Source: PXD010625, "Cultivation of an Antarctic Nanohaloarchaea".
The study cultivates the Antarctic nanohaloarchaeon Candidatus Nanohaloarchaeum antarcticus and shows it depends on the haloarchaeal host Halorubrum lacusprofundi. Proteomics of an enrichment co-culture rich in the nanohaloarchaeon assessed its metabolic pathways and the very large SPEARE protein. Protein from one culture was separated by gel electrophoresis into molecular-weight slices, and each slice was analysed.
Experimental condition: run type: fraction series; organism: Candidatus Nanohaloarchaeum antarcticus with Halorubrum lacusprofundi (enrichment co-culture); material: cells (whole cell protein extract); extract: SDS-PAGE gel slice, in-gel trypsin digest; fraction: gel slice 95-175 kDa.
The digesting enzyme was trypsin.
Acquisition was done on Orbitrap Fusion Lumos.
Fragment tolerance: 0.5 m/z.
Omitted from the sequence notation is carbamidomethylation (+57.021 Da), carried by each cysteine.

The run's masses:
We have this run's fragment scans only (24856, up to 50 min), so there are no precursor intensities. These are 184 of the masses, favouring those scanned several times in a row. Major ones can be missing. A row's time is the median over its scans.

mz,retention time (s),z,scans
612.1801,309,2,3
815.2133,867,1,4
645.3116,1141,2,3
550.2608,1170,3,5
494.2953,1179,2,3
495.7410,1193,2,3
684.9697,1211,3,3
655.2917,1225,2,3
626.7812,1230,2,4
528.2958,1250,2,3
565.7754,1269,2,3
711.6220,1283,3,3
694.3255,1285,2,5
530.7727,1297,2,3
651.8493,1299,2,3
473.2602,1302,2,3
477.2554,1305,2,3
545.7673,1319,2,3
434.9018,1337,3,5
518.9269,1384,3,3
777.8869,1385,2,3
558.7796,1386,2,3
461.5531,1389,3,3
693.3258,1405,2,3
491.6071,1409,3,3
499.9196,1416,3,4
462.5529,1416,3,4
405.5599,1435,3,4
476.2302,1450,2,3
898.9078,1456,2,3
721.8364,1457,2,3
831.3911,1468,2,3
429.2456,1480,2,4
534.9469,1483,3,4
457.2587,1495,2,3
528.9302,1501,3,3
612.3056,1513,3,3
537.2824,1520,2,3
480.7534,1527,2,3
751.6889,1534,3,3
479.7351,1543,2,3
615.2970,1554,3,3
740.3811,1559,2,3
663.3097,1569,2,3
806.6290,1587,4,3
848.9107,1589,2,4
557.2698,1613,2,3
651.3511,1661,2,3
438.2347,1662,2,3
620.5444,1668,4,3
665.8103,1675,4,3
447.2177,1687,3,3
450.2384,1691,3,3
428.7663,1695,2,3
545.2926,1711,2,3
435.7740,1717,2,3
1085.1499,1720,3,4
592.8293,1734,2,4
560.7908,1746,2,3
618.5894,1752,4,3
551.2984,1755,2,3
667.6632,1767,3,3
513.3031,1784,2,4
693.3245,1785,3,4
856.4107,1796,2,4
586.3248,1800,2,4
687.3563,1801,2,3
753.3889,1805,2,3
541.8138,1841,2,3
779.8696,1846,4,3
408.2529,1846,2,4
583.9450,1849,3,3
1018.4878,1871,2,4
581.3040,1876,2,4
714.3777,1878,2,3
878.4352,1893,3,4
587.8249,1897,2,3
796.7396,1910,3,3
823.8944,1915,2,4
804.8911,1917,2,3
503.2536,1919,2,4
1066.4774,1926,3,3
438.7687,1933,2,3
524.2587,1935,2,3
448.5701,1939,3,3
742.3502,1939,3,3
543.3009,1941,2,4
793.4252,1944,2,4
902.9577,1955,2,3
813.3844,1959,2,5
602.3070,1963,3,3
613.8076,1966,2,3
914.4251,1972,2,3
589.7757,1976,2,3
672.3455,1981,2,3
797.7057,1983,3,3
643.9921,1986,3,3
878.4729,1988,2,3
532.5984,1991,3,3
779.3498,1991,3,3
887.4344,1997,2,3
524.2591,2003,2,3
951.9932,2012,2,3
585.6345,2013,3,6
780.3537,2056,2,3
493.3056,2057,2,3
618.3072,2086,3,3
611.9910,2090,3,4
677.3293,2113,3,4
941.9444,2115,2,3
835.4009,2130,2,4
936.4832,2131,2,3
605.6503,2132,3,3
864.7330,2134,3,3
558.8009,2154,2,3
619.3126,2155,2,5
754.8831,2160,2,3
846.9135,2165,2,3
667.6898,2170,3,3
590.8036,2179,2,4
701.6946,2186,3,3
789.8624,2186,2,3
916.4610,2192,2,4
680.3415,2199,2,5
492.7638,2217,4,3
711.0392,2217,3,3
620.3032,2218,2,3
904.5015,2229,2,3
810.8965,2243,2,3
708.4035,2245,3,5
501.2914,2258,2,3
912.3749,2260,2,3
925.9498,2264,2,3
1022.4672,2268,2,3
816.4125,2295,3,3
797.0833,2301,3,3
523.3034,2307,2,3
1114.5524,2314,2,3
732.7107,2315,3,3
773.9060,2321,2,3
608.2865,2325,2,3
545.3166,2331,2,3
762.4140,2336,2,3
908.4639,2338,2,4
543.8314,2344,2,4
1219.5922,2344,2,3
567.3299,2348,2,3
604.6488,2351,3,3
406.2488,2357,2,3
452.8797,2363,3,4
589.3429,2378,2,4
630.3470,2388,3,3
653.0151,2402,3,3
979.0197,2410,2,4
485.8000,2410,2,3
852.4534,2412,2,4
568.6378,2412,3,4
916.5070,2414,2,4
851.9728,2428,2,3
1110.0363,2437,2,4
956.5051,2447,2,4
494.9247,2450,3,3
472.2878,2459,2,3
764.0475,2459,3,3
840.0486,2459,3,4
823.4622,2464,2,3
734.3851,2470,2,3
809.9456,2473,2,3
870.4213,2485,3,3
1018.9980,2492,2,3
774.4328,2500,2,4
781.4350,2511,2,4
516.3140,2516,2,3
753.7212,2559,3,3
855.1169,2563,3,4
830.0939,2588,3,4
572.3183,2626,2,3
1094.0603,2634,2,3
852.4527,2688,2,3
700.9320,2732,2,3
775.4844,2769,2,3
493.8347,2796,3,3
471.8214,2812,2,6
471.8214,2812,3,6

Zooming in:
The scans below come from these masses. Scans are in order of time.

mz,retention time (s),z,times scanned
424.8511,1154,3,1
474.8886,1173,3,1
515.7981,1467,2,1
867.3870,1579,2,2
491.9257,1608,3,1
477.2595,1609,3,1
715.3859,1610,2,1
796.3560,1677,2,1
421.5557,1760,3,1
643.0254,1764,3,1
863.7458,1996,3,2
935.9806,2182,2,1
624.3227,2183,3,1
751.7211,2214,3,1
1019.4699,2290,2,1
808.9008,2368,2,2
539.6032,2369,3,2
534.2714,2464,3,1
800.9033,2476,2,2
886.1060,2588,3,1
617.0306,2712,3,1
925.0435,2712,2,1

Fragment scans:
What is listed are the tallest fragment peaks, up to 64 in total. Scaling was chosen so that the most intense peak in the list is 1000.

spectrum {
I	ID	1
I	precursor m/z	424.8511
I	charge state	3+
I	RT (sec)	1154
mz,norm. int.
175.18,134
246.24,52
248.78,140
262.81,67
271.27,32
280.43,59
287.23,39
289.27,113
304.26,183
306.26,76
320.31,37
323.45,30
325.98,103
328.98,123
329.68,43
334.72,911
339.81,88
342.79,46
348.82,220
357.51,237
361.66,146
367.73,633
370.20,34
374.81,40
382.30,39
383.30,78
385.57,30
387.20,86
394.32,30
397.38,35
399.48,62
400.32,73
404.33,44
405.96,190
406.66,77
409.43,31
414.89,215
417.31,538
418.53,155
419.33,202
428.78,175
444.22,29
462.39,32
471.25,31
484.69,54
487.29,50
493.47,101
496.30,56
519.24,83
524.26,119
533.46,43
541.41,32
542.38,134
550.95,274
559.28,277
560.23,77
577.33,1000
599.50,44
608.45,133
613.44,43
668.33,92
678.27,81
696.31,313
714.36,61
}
Candidate: GDDRDHCLER (99%)
Assigned peaks:
- 577.33: y4
- 367.73: y8(3+)
- 417.31: y3
- 696.31: b6
- 559.28: b5
- 550.95: y8(2+)
- 348.82: b6(2+) or y5-H2O(2+)
- 304.26: y2
- 428.78: b7(2+)
- 175.18: y1
- 608.45: y9(2+)
- 289.27: y4(2+)
- 493.47: y7(2+)
- 339.81: b6-H2O(2+)
- 678.27: b6-H2O
- 560.23: b5 isotope
- 714.36: y5
- 287.23: y2-NH3
- 444.22: b4

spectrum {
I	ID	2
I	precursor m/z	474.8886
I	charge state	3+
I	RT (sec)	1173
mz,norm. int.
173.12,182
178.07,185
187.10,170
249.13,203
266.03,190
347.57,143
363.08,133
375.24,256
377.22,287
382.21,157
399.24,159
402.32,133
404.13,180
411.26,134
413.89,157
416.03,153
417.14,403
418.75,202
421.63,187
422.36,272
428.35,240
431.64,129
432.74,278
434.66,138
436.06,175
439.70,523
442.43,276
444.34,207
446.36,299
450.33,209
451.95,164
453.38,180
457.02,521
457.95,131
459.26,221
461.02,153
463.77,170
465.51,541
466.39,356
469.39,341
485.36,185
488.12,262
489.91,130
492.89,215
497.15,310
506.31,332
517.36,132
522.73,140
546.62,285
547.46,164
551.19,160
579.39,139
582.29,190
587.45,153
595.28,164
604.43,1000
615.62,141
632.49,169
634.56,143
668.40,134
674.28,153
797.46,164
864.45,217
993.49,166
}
Candidate: SKDVEDDKEAMR (99%)
Assigned peaks:
- 604.43: y10(2+)
- 417.14: b11(3+)
- 506.31: y4
- 497.15: y8(2+)
- 377.22: y3
- 432.74: y7(2+)
- 375.24: y6(2+)
- 459.26: b8(2+)
- 864.45: y7
- 993.49: y8
- 674.28: b6
- 634.56: y5
- 668.40: y11(2+)

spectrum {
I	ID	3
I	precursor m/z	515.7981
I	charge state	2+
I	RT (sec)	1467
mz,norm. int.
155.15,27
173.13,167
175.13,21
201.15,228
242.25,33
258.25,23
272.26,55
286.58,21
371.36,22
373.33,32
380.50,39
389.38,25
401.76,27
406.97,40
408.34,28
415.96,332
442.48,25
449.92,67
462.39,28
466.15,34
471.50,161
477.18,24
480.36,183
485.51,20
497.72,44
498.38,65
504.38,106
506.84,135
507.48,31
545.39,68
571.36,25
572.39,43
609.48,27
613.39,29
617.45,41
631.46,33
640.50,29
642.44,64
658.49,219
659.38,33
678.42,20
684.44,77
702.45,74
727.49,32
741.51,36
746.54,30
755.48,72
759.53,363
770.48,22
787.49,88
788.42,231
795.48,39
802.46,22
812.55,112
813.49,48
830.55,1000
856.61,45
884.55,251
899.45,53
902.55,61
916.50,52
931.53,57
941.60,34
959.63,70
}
Candidate: AEATLRLEK (99%)
Assigned peaks:
- 830.55: y7
- 759.53: y6
- 415.96: y7(2+)
- 884.55: b8
- 201.15: b2
- 658.49: y5
- 480.36: y8(2+)
- 173.13: a2
- 471.50: y8-H2O(2+)
- 506.84: p-H2O(2+)
- 812.55: y7-H2O
- 755.48: b7
- 959.63: y8
- 545.39: y4
- 642.44: b6
- 272.26: b3
- 741.51: y6-H2O
- 941.60: y8-H2O
- 659.38: y5 isotope
- 727.49: a7
- 373.33: b4
- 640.50: y5-H2O
- 389.38: y3
- 258.25: y2-H2O

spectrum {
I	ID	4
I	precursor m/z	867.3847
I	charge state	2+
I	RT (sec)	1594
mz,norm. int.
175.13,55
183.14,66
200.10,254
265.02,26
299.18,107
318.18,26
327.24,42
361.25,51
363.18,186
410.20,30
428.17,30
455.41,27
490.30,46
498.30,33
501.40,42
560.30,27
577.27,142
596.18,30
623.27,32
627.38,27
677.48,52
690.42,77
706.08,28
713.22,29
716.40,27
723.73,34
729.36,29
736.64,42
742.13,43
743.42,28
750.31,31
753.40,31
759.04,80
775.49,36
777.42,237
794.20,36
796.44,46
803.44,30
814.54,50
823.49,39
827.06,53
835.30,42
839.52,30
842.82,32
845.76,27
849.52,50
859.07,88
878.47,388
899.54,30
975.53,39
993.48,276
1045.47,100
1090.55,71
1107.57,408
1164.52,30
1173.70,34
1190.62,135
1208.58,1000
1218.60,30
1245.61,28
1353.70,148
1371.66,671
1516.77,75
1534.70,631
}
Candidate: AQYYTNDTSLSEADR (99%)
Assigned peaks:
- 1208.58: y11
- 1371.66: y12
- 1534.70: y13
- 1107.57: y10
- 878.47: y8
- 993.48: y9
- 200.10: b2
- 777.42: y7
- 363.18: b3
- 1353.70: y12-H2O
- 577.27: y5
- 1190.62: y11-H2O
- 690.42: y6
- 1516.77: y13-H2O
- 1090.55: y10-NH3
- 183.14: b2-NH3
- 175.13: y1
- 361.25: y3
- 490.30: y4
- 975.53: y9-H2O
- 498.30: a4
- 560.30: y5-NH3
- 627.38: b5

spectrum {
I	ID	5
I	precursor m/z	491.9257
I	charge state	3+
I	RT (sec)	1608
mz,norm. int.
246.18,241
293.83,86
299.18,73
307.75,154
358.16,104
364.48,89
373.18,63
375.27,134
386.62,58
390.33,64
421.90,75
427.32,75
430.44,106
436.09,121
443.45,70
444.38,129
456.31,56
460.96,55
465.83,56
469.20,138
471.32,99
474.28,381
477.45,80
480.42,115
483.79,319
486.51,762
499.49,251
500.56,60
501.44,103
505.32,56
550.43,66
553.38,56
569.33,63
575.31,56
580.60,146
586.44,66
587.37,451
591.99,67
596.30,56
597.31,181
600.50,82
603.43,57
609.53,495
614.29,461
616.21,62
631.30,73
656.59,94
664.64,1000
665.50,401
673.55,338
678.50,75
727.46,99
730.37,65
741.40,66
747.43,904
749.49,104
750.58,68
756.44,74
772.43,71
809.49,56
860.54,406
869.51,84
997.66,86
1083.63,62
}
Candidate: KQGYHLCLVEAR (99%)
Assigned peaks:
- 747.43: y6
- 609.53: y10(2+)
- 614.29: b5
- 587.37: y5
- 860.54: y7
- 474.28: y4
- 673.55: y11(2+)
- 499.49: y8(2+)
- 246.18: y2
- 597.31: b5-NH3
- 307.75: b5(2+)
- 375.27: y3
- 444.38: b7(2+)
- 358.16: y3-NH3
- 727.46: b6
- 364.48: b6(2+)
- 997.66: y8
- 869.51: b7-H2O
- 600.50: y10-H2O(2+)
- 550.43: b9(2+)
- 730.37: y6-NH3
- 569.33: y5-H2O
- 456.31: y4-H2O
- 596.30: b5-H2O

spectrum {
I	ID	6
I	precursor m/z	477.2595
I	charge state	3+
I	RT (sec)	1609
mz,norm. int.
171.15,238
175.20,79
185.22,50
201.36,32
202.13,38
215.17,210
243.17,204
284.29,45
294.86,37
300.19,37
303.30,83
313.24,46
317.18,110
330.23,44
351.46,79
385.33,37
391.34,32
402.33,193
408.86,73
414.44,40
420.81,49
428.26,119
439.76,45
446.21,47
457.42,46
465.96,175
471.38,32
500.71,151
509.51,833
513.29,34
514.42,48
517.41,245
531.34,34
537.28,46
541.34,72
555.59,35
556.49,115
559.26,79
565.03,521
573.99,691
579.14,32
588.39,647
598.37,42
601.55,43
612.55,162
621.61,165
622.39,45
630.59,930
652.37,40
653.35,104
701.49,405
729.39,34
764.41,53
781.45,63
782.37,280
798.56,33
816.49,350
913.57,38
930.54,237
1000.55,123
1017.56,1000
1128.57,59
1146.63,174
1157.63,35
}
Candidate: AVLESNDLADVKR (99%)
Assigned peaks:
- 1017.56: y9
- 630.59: y11(2+)
- 509.51: y9(2+)
- 573.99: y10(2+)
- 588.39: y5
- 701.49: y6
- 816.49: y7
- 517.41: y4
- 171.15: b2
- 930.54: y8
- 402.33: y3
- 465.96: y8(2+)
- 1146.63: y10
- 621.61: y11-H2O(2+)
- 1000.55: y9-NH3 or a10
- 303.30: y2
- 175.20: y1
- 351.46: y6(2+)
- 408.86: y7(2+)
- 1128.57: y10-H2O
- 284.29: b3
- 913.57: b9
- 294.86: y5(2+)
- 729.39: b7

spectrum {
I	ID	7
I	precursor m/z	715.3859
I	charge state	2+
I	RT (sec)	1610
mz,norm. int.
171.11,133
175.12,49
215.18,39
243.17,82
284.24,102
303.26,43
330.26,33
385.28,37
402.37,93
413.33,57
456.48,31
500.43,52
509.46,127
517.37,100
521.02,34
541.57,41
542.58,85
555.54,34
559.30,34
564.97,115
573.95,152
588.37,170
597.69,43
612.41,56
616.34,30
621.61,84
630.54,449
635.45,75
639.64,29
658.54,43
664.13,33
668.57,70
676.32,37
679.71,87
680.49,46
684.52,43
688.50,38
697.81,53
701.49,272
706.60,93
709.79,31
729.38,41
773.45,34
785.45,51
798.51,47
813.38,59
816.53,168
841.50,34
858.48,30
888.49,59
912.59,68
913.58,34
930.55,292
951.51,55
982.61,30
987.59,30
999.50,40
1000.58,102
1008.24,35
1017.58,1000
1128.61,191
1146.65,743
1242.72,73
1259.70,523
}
The same neutral mass as scan 6, at another charge and at about the same time. Recurring here: scan 6's y6, y7, y8, y9, y9(2+), y10, y10(2+) and y11(2+).
Candidate: AVLESNDLADVKR (99%)
Assigned peaks:
- 1017.58: y9
- 1146.65: y10
- 1259.70: y11
- 630.54: y11(2+)
- 930.55: y8
- 701.49: y6
- 1128.61: y10-H2O
- 588.37: y5
- 816.53: y7
- 573.95: y10(2+)
- 171.11: b2
- 509.46: y9(2+)
- 564.97: y10-H2O(2+)
- 284.24: b3
- 1000.58: y9-NH3 or a10
- 517.37: y4
- 706.60: p-H2O(2+)
- 402.37: y3
- 621.61: y11-H2O(2+)
- 1242.72: y11-NH3
- 912.59: y8-H2O
- 413.33: b4
- 175.12: y1
- 798.51: y7-H2O
- 303.26: y2
- 684.52: y6-NH3
- 729.38: b7
- 999.50: y9-H2O

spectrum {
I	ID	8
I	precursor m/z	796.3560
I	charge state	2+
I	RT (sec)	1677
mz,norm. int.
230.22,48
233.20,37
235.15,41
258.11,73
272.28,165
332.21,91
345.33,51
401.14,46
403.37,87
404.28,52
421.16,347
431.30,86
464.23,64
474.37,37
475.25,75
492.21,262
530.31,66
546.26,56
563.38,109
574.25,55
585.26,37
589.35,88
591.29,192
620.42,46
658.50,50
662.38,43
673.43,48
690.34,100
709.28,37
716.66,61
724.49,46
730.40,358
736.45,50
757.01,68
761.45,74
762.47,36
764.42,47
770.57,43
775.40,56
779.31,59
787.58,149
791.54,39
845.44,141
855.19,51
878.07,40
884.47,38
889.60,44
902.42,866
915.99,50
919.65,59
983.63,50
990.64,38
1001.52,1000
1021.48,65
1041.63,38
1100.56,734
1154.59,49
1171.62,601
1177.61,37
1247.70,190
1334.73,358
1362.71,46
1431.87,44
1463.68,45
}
Candidate: CPYAVVGDAEEEPR (99%)
Assigned peaks:
- 1001.52: y9
- 902.42: y8
- 1100.56: y10
- 1171.62: y11
- 730.40: y6
- 1334.73: y12
- 421.16: b3
- 492.21: b4
- 591.29: b5
- 272.28: y2
- 787.58: p-H2O(2+)
- 845.44: y7
- 563.38: a5
- 690.34: b6
- 403.37: b3-H2O
- 475.25: b4-NH3
- 258.11: b2
- 530.31: y4
- 464.23: a4
- 574.25: b5-NH3
- 983.63: y9-H2O
- 1154.59: y11-NH3
- 230.22: a2
- 401.14: y3
- 662.38: a6
- 884.47: y8-H2O
- 474.37: b4-H2O

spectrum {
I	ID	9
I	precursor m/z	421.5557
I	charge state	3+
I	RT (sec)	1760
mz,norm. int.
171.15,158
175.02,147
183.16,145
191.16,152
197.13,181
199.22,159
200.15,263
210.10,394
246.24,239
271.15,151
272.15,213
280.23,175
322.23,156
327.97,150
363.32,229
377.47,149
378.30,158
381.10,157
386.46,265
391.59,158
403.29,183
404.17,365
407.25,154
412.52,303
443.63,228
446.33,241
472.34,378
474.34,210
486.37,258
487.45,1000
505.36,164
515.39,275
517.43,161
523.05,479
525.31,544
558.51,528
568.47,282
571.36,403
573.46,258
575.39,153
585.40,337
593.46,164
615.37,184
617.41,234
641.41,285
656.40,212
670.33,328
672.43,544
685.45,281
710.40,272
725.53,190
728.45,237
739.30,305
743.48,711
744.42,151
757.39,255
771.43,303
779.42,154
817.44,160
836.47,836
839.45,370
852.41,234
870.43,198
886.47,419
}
Candidate: FAAHGADFSIVK (99%)
Assigned peaks:
- 487.45: y9(2+)
- 836.47: y8
- 558.51: y11(2+)
- 523.05: y10(2+)
- 670.33: b7
- 446.33: y4
- 246.24: y2
- 272.15: b3-H2O
- 593.46: y5
- 817.44: b8
- 779.42: y7
- 575.39: y5-H2O
- 191.16: a2

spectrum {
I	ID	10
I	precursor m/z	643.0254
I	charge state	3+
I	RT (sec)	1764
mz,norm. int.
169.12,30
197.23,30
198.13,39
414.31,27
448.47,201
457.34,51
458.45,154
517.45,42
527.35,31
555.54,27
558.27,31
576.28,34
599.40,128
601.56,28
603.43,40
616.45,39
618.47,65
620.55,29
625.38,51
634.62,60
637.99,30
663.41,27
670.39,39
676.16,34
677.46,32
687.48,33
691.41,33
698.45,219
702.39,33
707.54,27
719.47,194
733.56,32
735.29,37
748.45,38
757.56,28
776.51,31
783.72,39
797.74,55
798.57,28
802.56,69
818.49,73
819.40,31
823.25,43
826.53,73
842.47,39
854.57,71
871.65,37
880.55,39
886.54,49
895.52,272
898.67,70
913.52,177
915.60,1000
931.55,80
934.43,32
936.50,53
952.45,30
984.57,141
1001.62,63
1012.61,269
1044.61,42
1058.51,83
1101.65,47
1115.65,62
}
Candidate: RLEEAVQSVPVTTGATLR (99%)
Assigned peaks:
- 915.60: y9
- 895.52: b8-H2O
- 1012.61: b9
- 698.45: b6
- 448.47: b8-H2O(2+)
- 719.47: y7
- 913.52: b8
- 458.45: y9(2+)
- 984.57: a9
- 599.40: b5
- 826.53: b7
- 818.49: y8
- 618.47: y6
- 457.34: b8(2+)
- 1101.65: y11
- 517.45: y5
- 702.39: y7-NH3
- 819.40: y8 isotope
- 555.54: b10(2+)

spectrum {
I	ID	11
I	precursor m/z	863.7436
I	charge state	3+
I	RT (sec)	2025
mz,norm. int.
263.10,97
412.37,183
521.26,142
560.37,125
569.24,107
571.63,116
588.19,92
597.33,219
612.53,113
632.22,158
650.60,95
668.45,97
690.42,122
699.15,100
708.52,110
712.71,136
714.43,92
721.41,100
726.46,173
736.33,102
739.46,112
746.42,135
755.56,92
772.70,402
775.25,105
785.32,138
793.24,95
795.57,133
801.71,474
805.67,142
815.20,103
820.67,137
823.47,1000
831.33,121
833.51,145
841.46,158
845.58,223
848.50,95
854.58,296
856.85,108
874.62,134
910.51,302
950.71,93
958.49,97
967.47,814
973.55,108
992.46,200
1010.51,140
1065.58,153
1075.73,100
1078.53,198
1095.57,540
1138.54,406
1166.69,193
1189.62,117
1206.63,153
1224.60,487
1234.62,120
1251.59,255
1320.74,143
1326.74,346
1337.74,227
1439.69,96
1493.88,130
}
Candidate: FDEEVDKFQILEQGSPEYGTTR as its M+1 isotope (99%)
Assigned peaks:
- 823.47: y7
- 967.47: y9
- 1095.57: y10
- 1224.60: y11
- 1138.54: b9
- 910.51: y8
- 854.58: y15-H2O(2+)
- 1251.59: b10
- 1337.74: y12
- 597.33: y5
- 992.46: b8-H2O
- 412.37: y7(2+)
- 726.46: y6
- 1206.63: y11-H2O
- 521.26: b4
- 1010.51: b8
- 874.62: b15-H2O(2+)
- 1493.88: b12
- 1234.62: b10-NH3
- 263.10: b2

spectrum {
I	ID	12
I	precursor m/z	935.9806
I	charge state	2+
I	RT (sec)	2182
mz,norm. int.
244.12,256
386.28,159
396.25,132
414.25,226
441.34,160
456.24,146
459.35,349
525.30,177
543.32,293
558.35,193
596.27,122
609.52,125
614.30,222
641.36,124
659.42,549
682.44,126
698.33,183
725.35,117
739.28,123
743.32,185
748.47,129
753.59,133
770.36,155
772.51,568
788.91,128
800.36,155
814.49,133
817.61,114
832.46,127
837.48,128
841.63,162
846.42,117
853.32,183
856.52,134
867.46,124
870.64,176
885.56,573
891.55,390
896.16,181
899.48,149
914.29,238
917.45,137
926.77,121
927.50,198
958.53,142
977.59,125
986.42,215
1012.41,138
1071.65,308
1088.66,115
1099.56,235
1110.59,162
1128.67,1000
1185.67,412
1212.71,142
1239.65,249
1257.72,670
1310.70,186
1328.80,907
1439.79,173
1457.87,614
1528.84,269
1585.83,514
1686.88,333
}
Candidate: SPTGAEAEGWLITVGGTPK (99%)
Assigned peaks:
- 1128.67: y11
- 1328.80: y13
- 1257.72: y12
- 1457.87: y14
- 885.56: y9
- 772.51: y8
- 659.42: y7
- 1585.83: y16
- 459.35: y5
- 1686.88: y17
- 1071.65: y10
- 543.32: b6
- 1528.84: y15
- 244.12: y2
- 1099.56: b11
- 414.25: b5
- 614.30: b7
- 986.42: b10
- 558.35: y6
- 743.32: b8
- 525.30: b6-H2O
- 1439.79: y14-H2O
- 441.34: y5-H2O
- 386.28: a5
- 800.36: b9
- 1212.71: b12
- 396.25: b5-H2O
- 641.36: y7-H2O
- 596.27: b7-H2O
- 725.35: b8-H2O

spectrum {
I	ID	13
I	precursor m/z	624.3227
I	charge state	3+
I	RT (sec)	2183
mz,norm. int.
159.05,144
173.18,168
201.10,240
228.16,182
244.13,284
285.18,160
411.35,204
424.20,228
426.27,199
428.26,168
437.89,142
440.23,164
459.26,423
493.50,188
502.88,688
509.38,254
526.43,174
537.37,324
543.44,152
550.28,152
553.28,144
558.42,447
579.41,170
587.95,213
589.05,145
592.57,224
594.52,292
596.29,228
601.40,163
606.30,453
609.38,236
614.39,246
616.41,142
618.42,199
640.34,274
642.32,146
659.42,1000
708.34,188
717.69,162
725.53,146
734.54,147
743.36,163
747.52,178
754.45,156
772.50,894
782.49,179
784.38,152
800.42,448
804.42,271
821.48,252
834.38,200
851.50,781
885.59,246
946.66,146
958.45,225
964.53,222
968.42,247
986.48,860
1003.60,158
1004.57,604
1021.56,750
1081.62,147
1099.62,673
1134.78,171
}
The same neutral mass as scan 12, in a different charge state and at about the same time. Recurring here: scan 12's b10, b11, y2, y5, y6, y7, y8 and y9.
Candidate: SPTGAEAEGWLITVGGTPK (98%)
Assigned peaks:
- 659.42: y7
- 772.50: y8
- 986.48: b10
- 1099.62: b11
- 800.42: b9
- 558.42: y6
- 459.26: y5
- 244.13: y2
- 968.42: b10-H2O
- 614.39: b7
- 885.59: y9
- 596.29: b7-H2O
- 618.42: p-H2O(3+)
- 173.18: y3(2+)
- 743.36: b8
- 754.45: y8-H2O
- 550.28: b11(2+)
- 159.05: W immonium

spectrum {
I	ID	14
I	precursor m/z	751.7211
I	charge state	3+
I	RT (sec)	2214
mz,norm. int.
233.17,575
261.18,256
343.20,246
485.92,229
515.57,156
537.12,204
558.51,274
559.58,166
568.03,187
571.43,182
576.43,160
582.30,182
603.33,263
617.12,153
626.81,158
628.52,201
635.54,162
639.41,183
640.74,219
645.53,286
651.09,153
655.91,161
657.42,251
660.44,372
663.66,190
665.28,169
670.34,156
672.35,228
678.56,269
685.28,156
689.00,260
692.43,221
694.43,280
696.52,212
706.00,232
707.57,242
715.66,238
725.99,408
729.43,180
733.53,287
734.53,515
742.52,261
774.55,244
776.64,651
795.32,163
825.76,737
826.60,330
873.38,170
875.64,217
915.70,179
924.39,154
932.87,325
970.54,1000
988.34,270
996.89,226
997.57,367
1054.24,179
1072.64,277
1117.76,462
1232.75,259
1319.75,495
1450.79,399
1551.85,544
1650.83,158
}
Candidate: FLENVVTMSDFPVEKIEQK (99%)
Assigned peaks:
- 970.54: y8
- 825.76: y14(2+)
- 776.64: y13(2+)
- 233.17: a2
- 1551.85: y13
- 1319.75: y11
- 1117.76: y9
- 725.99: y12(2+)
- 1450.79: y12
- 660.44: y11(2+)
- 932.87: y16(2+)
- 645.53: y5
- 603.33: b5
- 1232.75: y10
- 261.18: b2
- 774.55: y6
- 485.92: y8(2+)
- 996.89: y17(2+)
- 875.64: y15(2+)
- 628.52: y5-NH3
- 1054.24: b18(2+)
- 665.28: y17(3+)
- 1650.83: y14
- 617.12: y10(2+)

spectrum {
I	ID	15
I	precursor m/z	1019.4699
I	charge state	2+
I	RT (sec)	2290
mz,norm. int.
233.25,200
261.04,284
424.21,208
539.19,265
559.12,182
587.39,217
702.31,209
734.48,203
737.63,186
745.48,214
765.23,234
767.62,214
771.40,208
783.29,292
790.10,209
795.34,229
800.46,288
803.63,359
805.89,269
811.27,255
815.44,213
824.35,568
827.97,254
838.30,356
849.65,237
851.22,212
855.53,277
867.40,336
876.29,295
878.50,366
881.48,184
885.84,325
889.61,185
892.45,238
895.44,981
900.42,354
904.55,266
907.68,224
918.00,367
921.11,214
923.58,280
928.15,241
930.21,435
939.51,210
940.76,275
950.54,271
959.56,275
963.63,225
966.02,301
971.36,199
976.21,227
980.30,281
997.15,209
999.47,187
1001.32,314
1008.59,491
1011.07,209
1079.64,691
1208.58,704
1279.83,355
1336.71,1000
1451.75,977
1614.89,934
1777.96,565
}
Candidate: YPYYDGAEALAGTFAICR (99%)
Assigned peaks:
- 1336.71: y13
- 895.44: y8
- 1451.75: y14
- 1614.89: y15
- 1208.58: y11
- 1079.64: y10
- 824.35: y7
- 1777.96: y16
- 1008.59: y9
- 878.50: y8-NH3
- 1279.83: y12
- 261.04: b2
- 959.56: b8
- 587.39: b4
- 767.62: y6
- 702.31: b5
- 424.21: b3
- 233.25: a2
- 889.61: y16(2+)

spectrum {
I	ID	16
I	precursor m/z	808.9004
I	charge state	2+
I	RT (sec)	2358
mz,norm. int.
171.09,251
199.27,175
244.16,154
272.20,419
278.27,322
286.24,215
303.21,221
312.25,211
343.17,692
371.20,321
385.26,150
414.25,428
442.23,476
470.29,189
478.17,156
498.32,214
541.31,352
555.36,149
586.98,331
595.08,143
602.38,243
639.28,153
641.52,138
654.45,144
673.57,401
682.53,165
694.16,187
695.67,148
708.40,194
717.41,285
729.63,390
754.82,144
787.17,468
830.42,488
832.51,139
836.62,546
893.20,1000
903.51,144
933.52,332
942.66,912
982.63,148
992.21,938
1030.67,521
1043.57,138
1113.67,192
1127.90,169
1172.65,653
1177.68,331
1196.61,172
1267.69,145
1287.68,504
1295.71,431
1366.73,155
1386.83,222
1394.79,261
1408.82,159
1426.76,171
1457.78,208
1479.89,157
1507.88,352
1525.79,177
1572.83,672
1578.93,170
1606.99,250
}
Candidate: GVDPAM[+15.9949]SLLDAIDQR (99%)
Assigned peaks:
- 1030.67: y9
- 830.42: y7
- 787.17: b8
- 272.20: b3
- 673.57: y12(2+)
- 1177.68: y10
- 717.41: y6
- 602.38: y5
- 303.21: y2
- 286.24: y2-NH3
- 244.16: a3

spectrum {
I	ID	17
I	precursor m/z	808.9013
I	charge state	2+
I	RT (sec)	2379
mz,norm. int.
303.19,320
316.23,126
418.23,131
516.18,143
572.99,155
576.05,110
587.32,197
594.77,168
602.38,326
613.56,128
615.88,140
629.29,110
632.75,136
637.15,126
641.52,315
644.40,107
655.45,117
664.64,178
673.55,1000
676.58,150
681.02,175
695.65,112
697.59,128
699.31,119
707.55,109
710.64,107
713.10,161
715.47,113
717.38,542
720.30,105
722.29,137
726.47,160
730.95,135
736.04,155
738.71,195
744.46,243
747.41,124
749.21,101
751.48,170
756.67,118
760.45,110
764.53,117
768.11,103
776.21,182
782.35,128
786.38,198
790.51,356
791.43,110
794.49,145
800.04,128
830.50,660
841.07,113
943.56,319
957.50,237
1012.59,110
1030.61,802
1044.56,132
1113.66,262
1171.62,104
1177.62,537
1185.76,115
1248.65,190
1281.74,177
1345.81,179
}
The same precursor as scan 16 and at about the same time. Shared peaks include that scan's y2, y5, y6, y7, y9, y10 and y12(2+).
Candidate: GVDPAM[+15.9949]SLLDAIDQR (99%)
Assigned peaks:
- 673.55: y12(2+)
- 1030.61: y9
- 830.50: y7
- 717.38: y6
- 1177.62: y10
- 602.38: y5
- 303.19: y2
- 943.56: y8
- 587.32: b6
- 1248.65: y11
- 1345.81: y12
- 730.95: y13(2+)
- 418.23: y3
- 800.04: p-H2O(2+)
- 1012.59: y9-H2O
- 1171.62: a12

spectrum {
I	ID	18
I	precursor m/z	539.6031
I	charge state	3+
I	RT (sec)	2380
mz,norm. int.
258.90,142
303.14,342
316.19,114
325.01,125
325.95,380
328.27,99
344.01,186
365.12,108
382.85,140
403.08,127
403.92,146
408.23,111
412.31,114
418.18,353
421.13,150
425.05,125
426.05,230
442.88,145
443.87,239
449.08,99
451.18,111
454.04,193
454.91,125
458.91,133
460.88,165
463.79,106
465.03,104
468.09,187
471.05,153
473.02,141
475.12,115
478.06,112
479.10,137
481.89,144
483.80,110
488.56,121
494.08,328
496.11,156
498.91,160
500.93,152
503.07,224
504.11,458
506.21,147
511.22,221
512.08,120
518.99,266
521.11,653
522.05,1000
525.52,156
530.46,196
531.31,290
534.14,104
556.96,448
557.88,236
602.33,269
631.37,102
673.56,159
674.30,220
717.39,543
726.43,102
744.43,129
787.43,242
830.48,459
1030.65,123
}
Same neutral mass as scan 17, in a different charge state and at about the same time. Shared peaks include that scan's y2, y3, y5, y6, y7, y9 and y12(2+).
Candidate: GVDPAM[+15.9949]SLLDAIDQR (99%)
Assigned peaks:
- 717.39: y6
- 830.48: y7
- 418.18: y3
- 303.14: y2
- 531.31: y4
- 602.33: y5
- 787.43: b8
- 674.30: b7
- 673.56: y12(2+)
- 1030.65: y9

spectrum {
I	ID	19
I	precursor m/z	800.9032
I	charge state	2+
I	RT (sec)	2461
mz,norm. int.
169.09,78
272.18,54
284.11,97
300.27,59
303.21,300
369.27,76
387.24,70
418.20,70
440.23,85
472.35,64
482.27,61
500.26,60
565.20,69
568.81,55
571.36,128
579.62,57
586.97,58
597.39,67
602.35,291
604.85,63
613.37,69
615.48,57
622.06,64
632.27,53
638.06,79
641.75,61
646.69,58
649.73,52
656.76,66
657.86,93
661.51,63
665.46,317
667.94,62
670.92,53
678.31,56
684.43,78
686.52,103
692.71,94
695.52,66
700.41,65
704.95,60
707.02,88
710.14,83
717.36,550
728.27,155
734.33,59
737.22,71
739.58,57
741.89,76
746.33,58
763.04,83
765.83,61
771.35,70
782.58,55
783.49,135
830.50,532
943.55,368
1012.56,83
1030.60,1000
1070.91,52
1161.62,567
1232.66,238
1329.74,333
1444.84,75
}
Compared with scan 16, the neutral mass is about 15.99 Da lighter. The peaks in common include that scan's b3, y2, y5, y6, y7 and y9. Moved by the same mass, divided by the ion's charge: scan 16's b8 to 771.35, y10 to 1161.62, y12(2+) to 665.46.
Candidate: GVDPAMSLLDAIDQR (99%)
Assigned peaks:
- 1030.60: y9
- 1161.62: y10
- 717.36: y6
- 830.50: y7
- 943.55: y8
- 1329.74: y12
- 665.46: y12(2+)
- 303.21: y2
- 602.35: y5
- 1232.66: y11
- 571.36: b6
- 440.23: b5
- 1012.56: y9-H2O
- 369.27: b4
- 1444.84: y13
- 771.35: b8
- 418.20: y3
- 700.41: y6-NH3
- 472.35: y8(2+)
- 272.18: b3

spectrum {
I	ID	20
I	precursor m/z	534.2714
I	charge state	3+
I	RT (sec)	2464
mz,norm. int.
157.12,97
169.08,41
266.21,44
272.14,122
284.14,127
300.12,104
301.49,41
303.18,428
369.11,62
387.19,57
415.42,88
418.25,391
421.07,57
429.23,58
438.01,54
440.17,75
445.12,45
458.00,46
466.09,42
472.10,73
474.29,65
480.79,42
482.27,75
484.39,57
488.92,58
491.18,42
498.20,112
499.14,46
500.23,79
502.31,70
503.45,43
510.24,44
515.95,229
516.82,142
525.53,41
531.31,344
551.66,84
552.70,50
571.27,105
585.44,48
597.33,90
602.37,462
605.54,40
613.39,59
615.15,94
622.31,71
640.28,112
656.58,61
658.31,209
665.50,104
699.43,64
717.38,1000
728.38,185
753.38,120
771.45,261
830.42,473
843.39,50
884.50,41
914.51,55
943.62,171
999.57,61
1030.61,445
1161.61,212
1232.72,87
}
Same neutral mass as scan 19, at another charge and at about the same time. Recurring here: scan 19's y5, y6, y7, y8, y9, y10, y11 and y12(2+).
Candidate: GVDPAMSLLDAIDQR (99%)
Assigned peaks:
- 717.38: y6
- 830.42: y7
- 602.37: y5
- 1030.61: y9
- 303.18: y2
- 418.25: y3
- 531.31: y4
- 771.45: b8
- 515.95: y9(2+)
- 1161.61: y10
- 658.31: b7
- 943.62: y8
- 272.14: b3
- 753.38: b8-H2O
- 640.28: b7-H2O
- 571.27: b6
- 665.50: y12(2+)
- 157.12: b2
- 1232.72: y11
- 500.23: b10(2+)
- 440.17: b5
- 699.43: y6-H2O
- 369.11: b4
- 999.57: b10
- 266.21: y4(2+)
- 884.50: b9

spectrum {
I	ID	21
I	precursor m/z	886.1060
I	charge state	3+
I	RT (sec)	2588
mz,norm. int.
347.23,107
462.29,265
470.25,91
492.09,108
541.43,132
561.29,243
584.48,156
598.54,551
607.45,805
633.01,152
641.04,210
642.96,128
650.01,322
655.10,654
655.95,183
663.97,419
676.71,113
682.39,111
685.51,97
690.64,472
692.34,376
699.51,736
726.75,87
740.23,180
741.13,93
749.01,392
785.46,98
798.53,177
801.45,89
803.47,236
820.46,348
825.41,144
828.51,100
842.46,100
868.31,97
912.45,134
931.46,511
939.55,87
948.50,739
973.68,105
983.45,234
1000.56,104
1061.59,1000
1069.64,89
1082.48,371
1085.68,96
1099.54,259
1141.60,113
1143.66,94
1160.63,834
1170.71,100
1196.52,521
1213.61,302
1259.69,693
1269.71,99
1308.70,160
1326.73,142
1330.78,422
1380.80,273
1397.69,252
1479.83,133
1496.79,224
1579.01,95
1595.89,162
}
Candidate: no reliable match

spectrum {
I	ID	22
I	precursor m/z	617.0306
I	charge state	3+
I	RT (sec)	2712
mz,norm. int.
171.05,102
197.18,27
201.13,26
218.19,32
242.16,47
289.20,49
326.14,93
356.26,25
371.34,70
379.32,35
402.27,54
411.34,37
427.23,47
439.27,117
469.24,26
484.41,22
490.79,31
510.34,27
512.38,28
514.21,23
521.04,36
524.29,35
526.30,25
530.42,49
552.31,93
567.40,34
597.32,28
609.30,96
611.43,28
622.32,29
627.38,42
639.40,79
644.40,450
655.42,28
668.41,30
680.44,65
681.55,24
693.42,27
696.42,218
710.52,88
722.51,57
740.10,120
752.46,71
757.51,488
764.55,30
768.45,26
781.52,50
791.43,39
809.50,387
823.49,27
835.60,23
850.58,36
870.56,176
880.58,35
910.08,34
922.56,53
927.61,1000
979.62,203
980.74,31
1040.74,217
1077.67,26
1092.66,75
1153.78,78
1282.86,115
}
Candidate: AVAEPVELLGLINQLAAK (99%)
Assigned peaks:
- 927.61: y9
- 757.51: y7
- 644.40: y6
- 809.50: b8
- 696.42: b7
- 1040.74: y10
- 979.62: b10
- 870.56: y8
- 740.10: y14(2+)
- 1282.86: y12
- 171.05: b2
- 1153.78: y11
- 1092.66: b11
- 371.34: b4
- 402.27: y4
- 922.56: b9
- 289.20: y3
- 530.42: y5
- 242.16: b3
- 627.38: y6-NH3
- 791.43: b8-H2O
- 521.04: y10(2+)
- 379.32: y7(2+)
- 567.40: b6
- 218.19: y2
- 980.74: b10 isotope
- 668.41: a7
- 201.13: y2-NH3

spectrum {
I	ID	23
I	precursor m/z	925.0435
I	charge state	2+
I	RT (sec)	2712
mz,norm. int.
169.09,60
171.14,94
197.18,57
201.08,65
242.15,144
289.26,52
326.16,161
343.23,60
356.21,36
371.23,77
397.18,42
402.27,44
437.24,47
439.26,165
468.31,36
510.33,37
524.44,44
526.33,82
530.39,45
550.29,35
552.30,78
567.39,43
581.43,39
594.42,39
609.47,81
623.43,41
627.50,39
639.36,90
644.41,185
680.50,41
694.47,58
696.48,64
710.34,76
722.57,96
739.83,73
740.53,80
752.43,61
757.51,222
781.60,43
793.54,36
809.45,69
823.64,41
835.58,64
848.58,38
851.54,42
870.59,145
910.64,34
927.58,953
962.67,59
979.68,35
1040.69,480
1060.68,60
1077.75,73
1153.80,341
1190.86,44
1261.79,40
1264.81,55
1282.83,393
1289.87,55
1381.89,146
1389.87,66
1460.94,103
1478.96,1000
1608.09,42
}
Same neutral mass as scan 22, in a different charge state and at about the same time. Shared peaks include that scan's y5, y6, y7, y8, y9, y10, y11 and y12.
Candidate: AVAEPVELLGLINQLAAK (99%)
Assigned peaks:
- 1478.96: y14
- 927.58: y9
- 1040.69: y10
- 1282.83: y12
- 1153.80: y11
- 757.51: y7
- 644.41: y6
- 1381.89: y13
- 870.59: y8
- 242.15: b3
- 1460.94: y14-H2O
- 171.14: b2
- 371.23: b4
- 809.45: b8
- 201.08: y2-NH3
- 696.48: b7
- 343.23: a4
- 1264.81: y12-H2O
- 289.26: y3
- 530.39: y5
- 402.27: y4
- 567.39: b6
- 781.60: a8
- 1608.09: y15
- 468.31: b5
- 550.29: b6-NH3
- 979.68: b10
- 910.64: y9-NH3

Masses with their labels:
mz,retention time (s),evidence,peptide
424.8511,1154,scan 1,GDDRDHCLER
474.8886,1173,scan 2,SKDVEDDKEAMR
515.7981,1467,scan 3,AEATLRLEK
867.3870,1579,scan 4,AQYYTNDTSLSEADR
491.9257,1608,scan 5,KQGYHLCLVEAR
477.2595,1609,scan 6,AVLESNDLADVKR
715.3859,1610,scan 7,AVLESNDLADVKR
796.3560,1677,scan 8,CPYAVVGDAEEEPR
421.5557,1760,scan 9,FAAHGADFSIVK
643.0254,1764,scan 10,RLEEAVQSVPVTTGATLR
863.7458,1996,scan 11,FDEEVDKFQILEQGSPEYGTTR as its M+1 isotope
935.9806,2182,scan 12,SPTGAEAEGWLITVGGTPK
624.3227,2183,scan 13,SPTGAEAEGWLITVGGTPK
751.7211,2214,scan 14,FLENVVTMSDFPVEKIEQK
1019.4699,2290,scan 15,YPYYDGAEALAGTFAICR
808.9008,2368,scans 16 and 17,GVDPAM[+15.9949]SLLDAIDQR
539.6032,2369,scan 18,GVDPAM[+15.9949]SLLDAIDQR
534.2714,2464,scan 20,GVDPAMSLLDAIDQR
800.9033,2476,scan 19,GVDPAMSLLDAIDQR
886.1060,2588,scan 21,unknown
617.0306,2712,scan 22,AVAEPVELLGLINQLAAK
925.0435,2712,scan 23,AVAEPVELLGLINQLAAK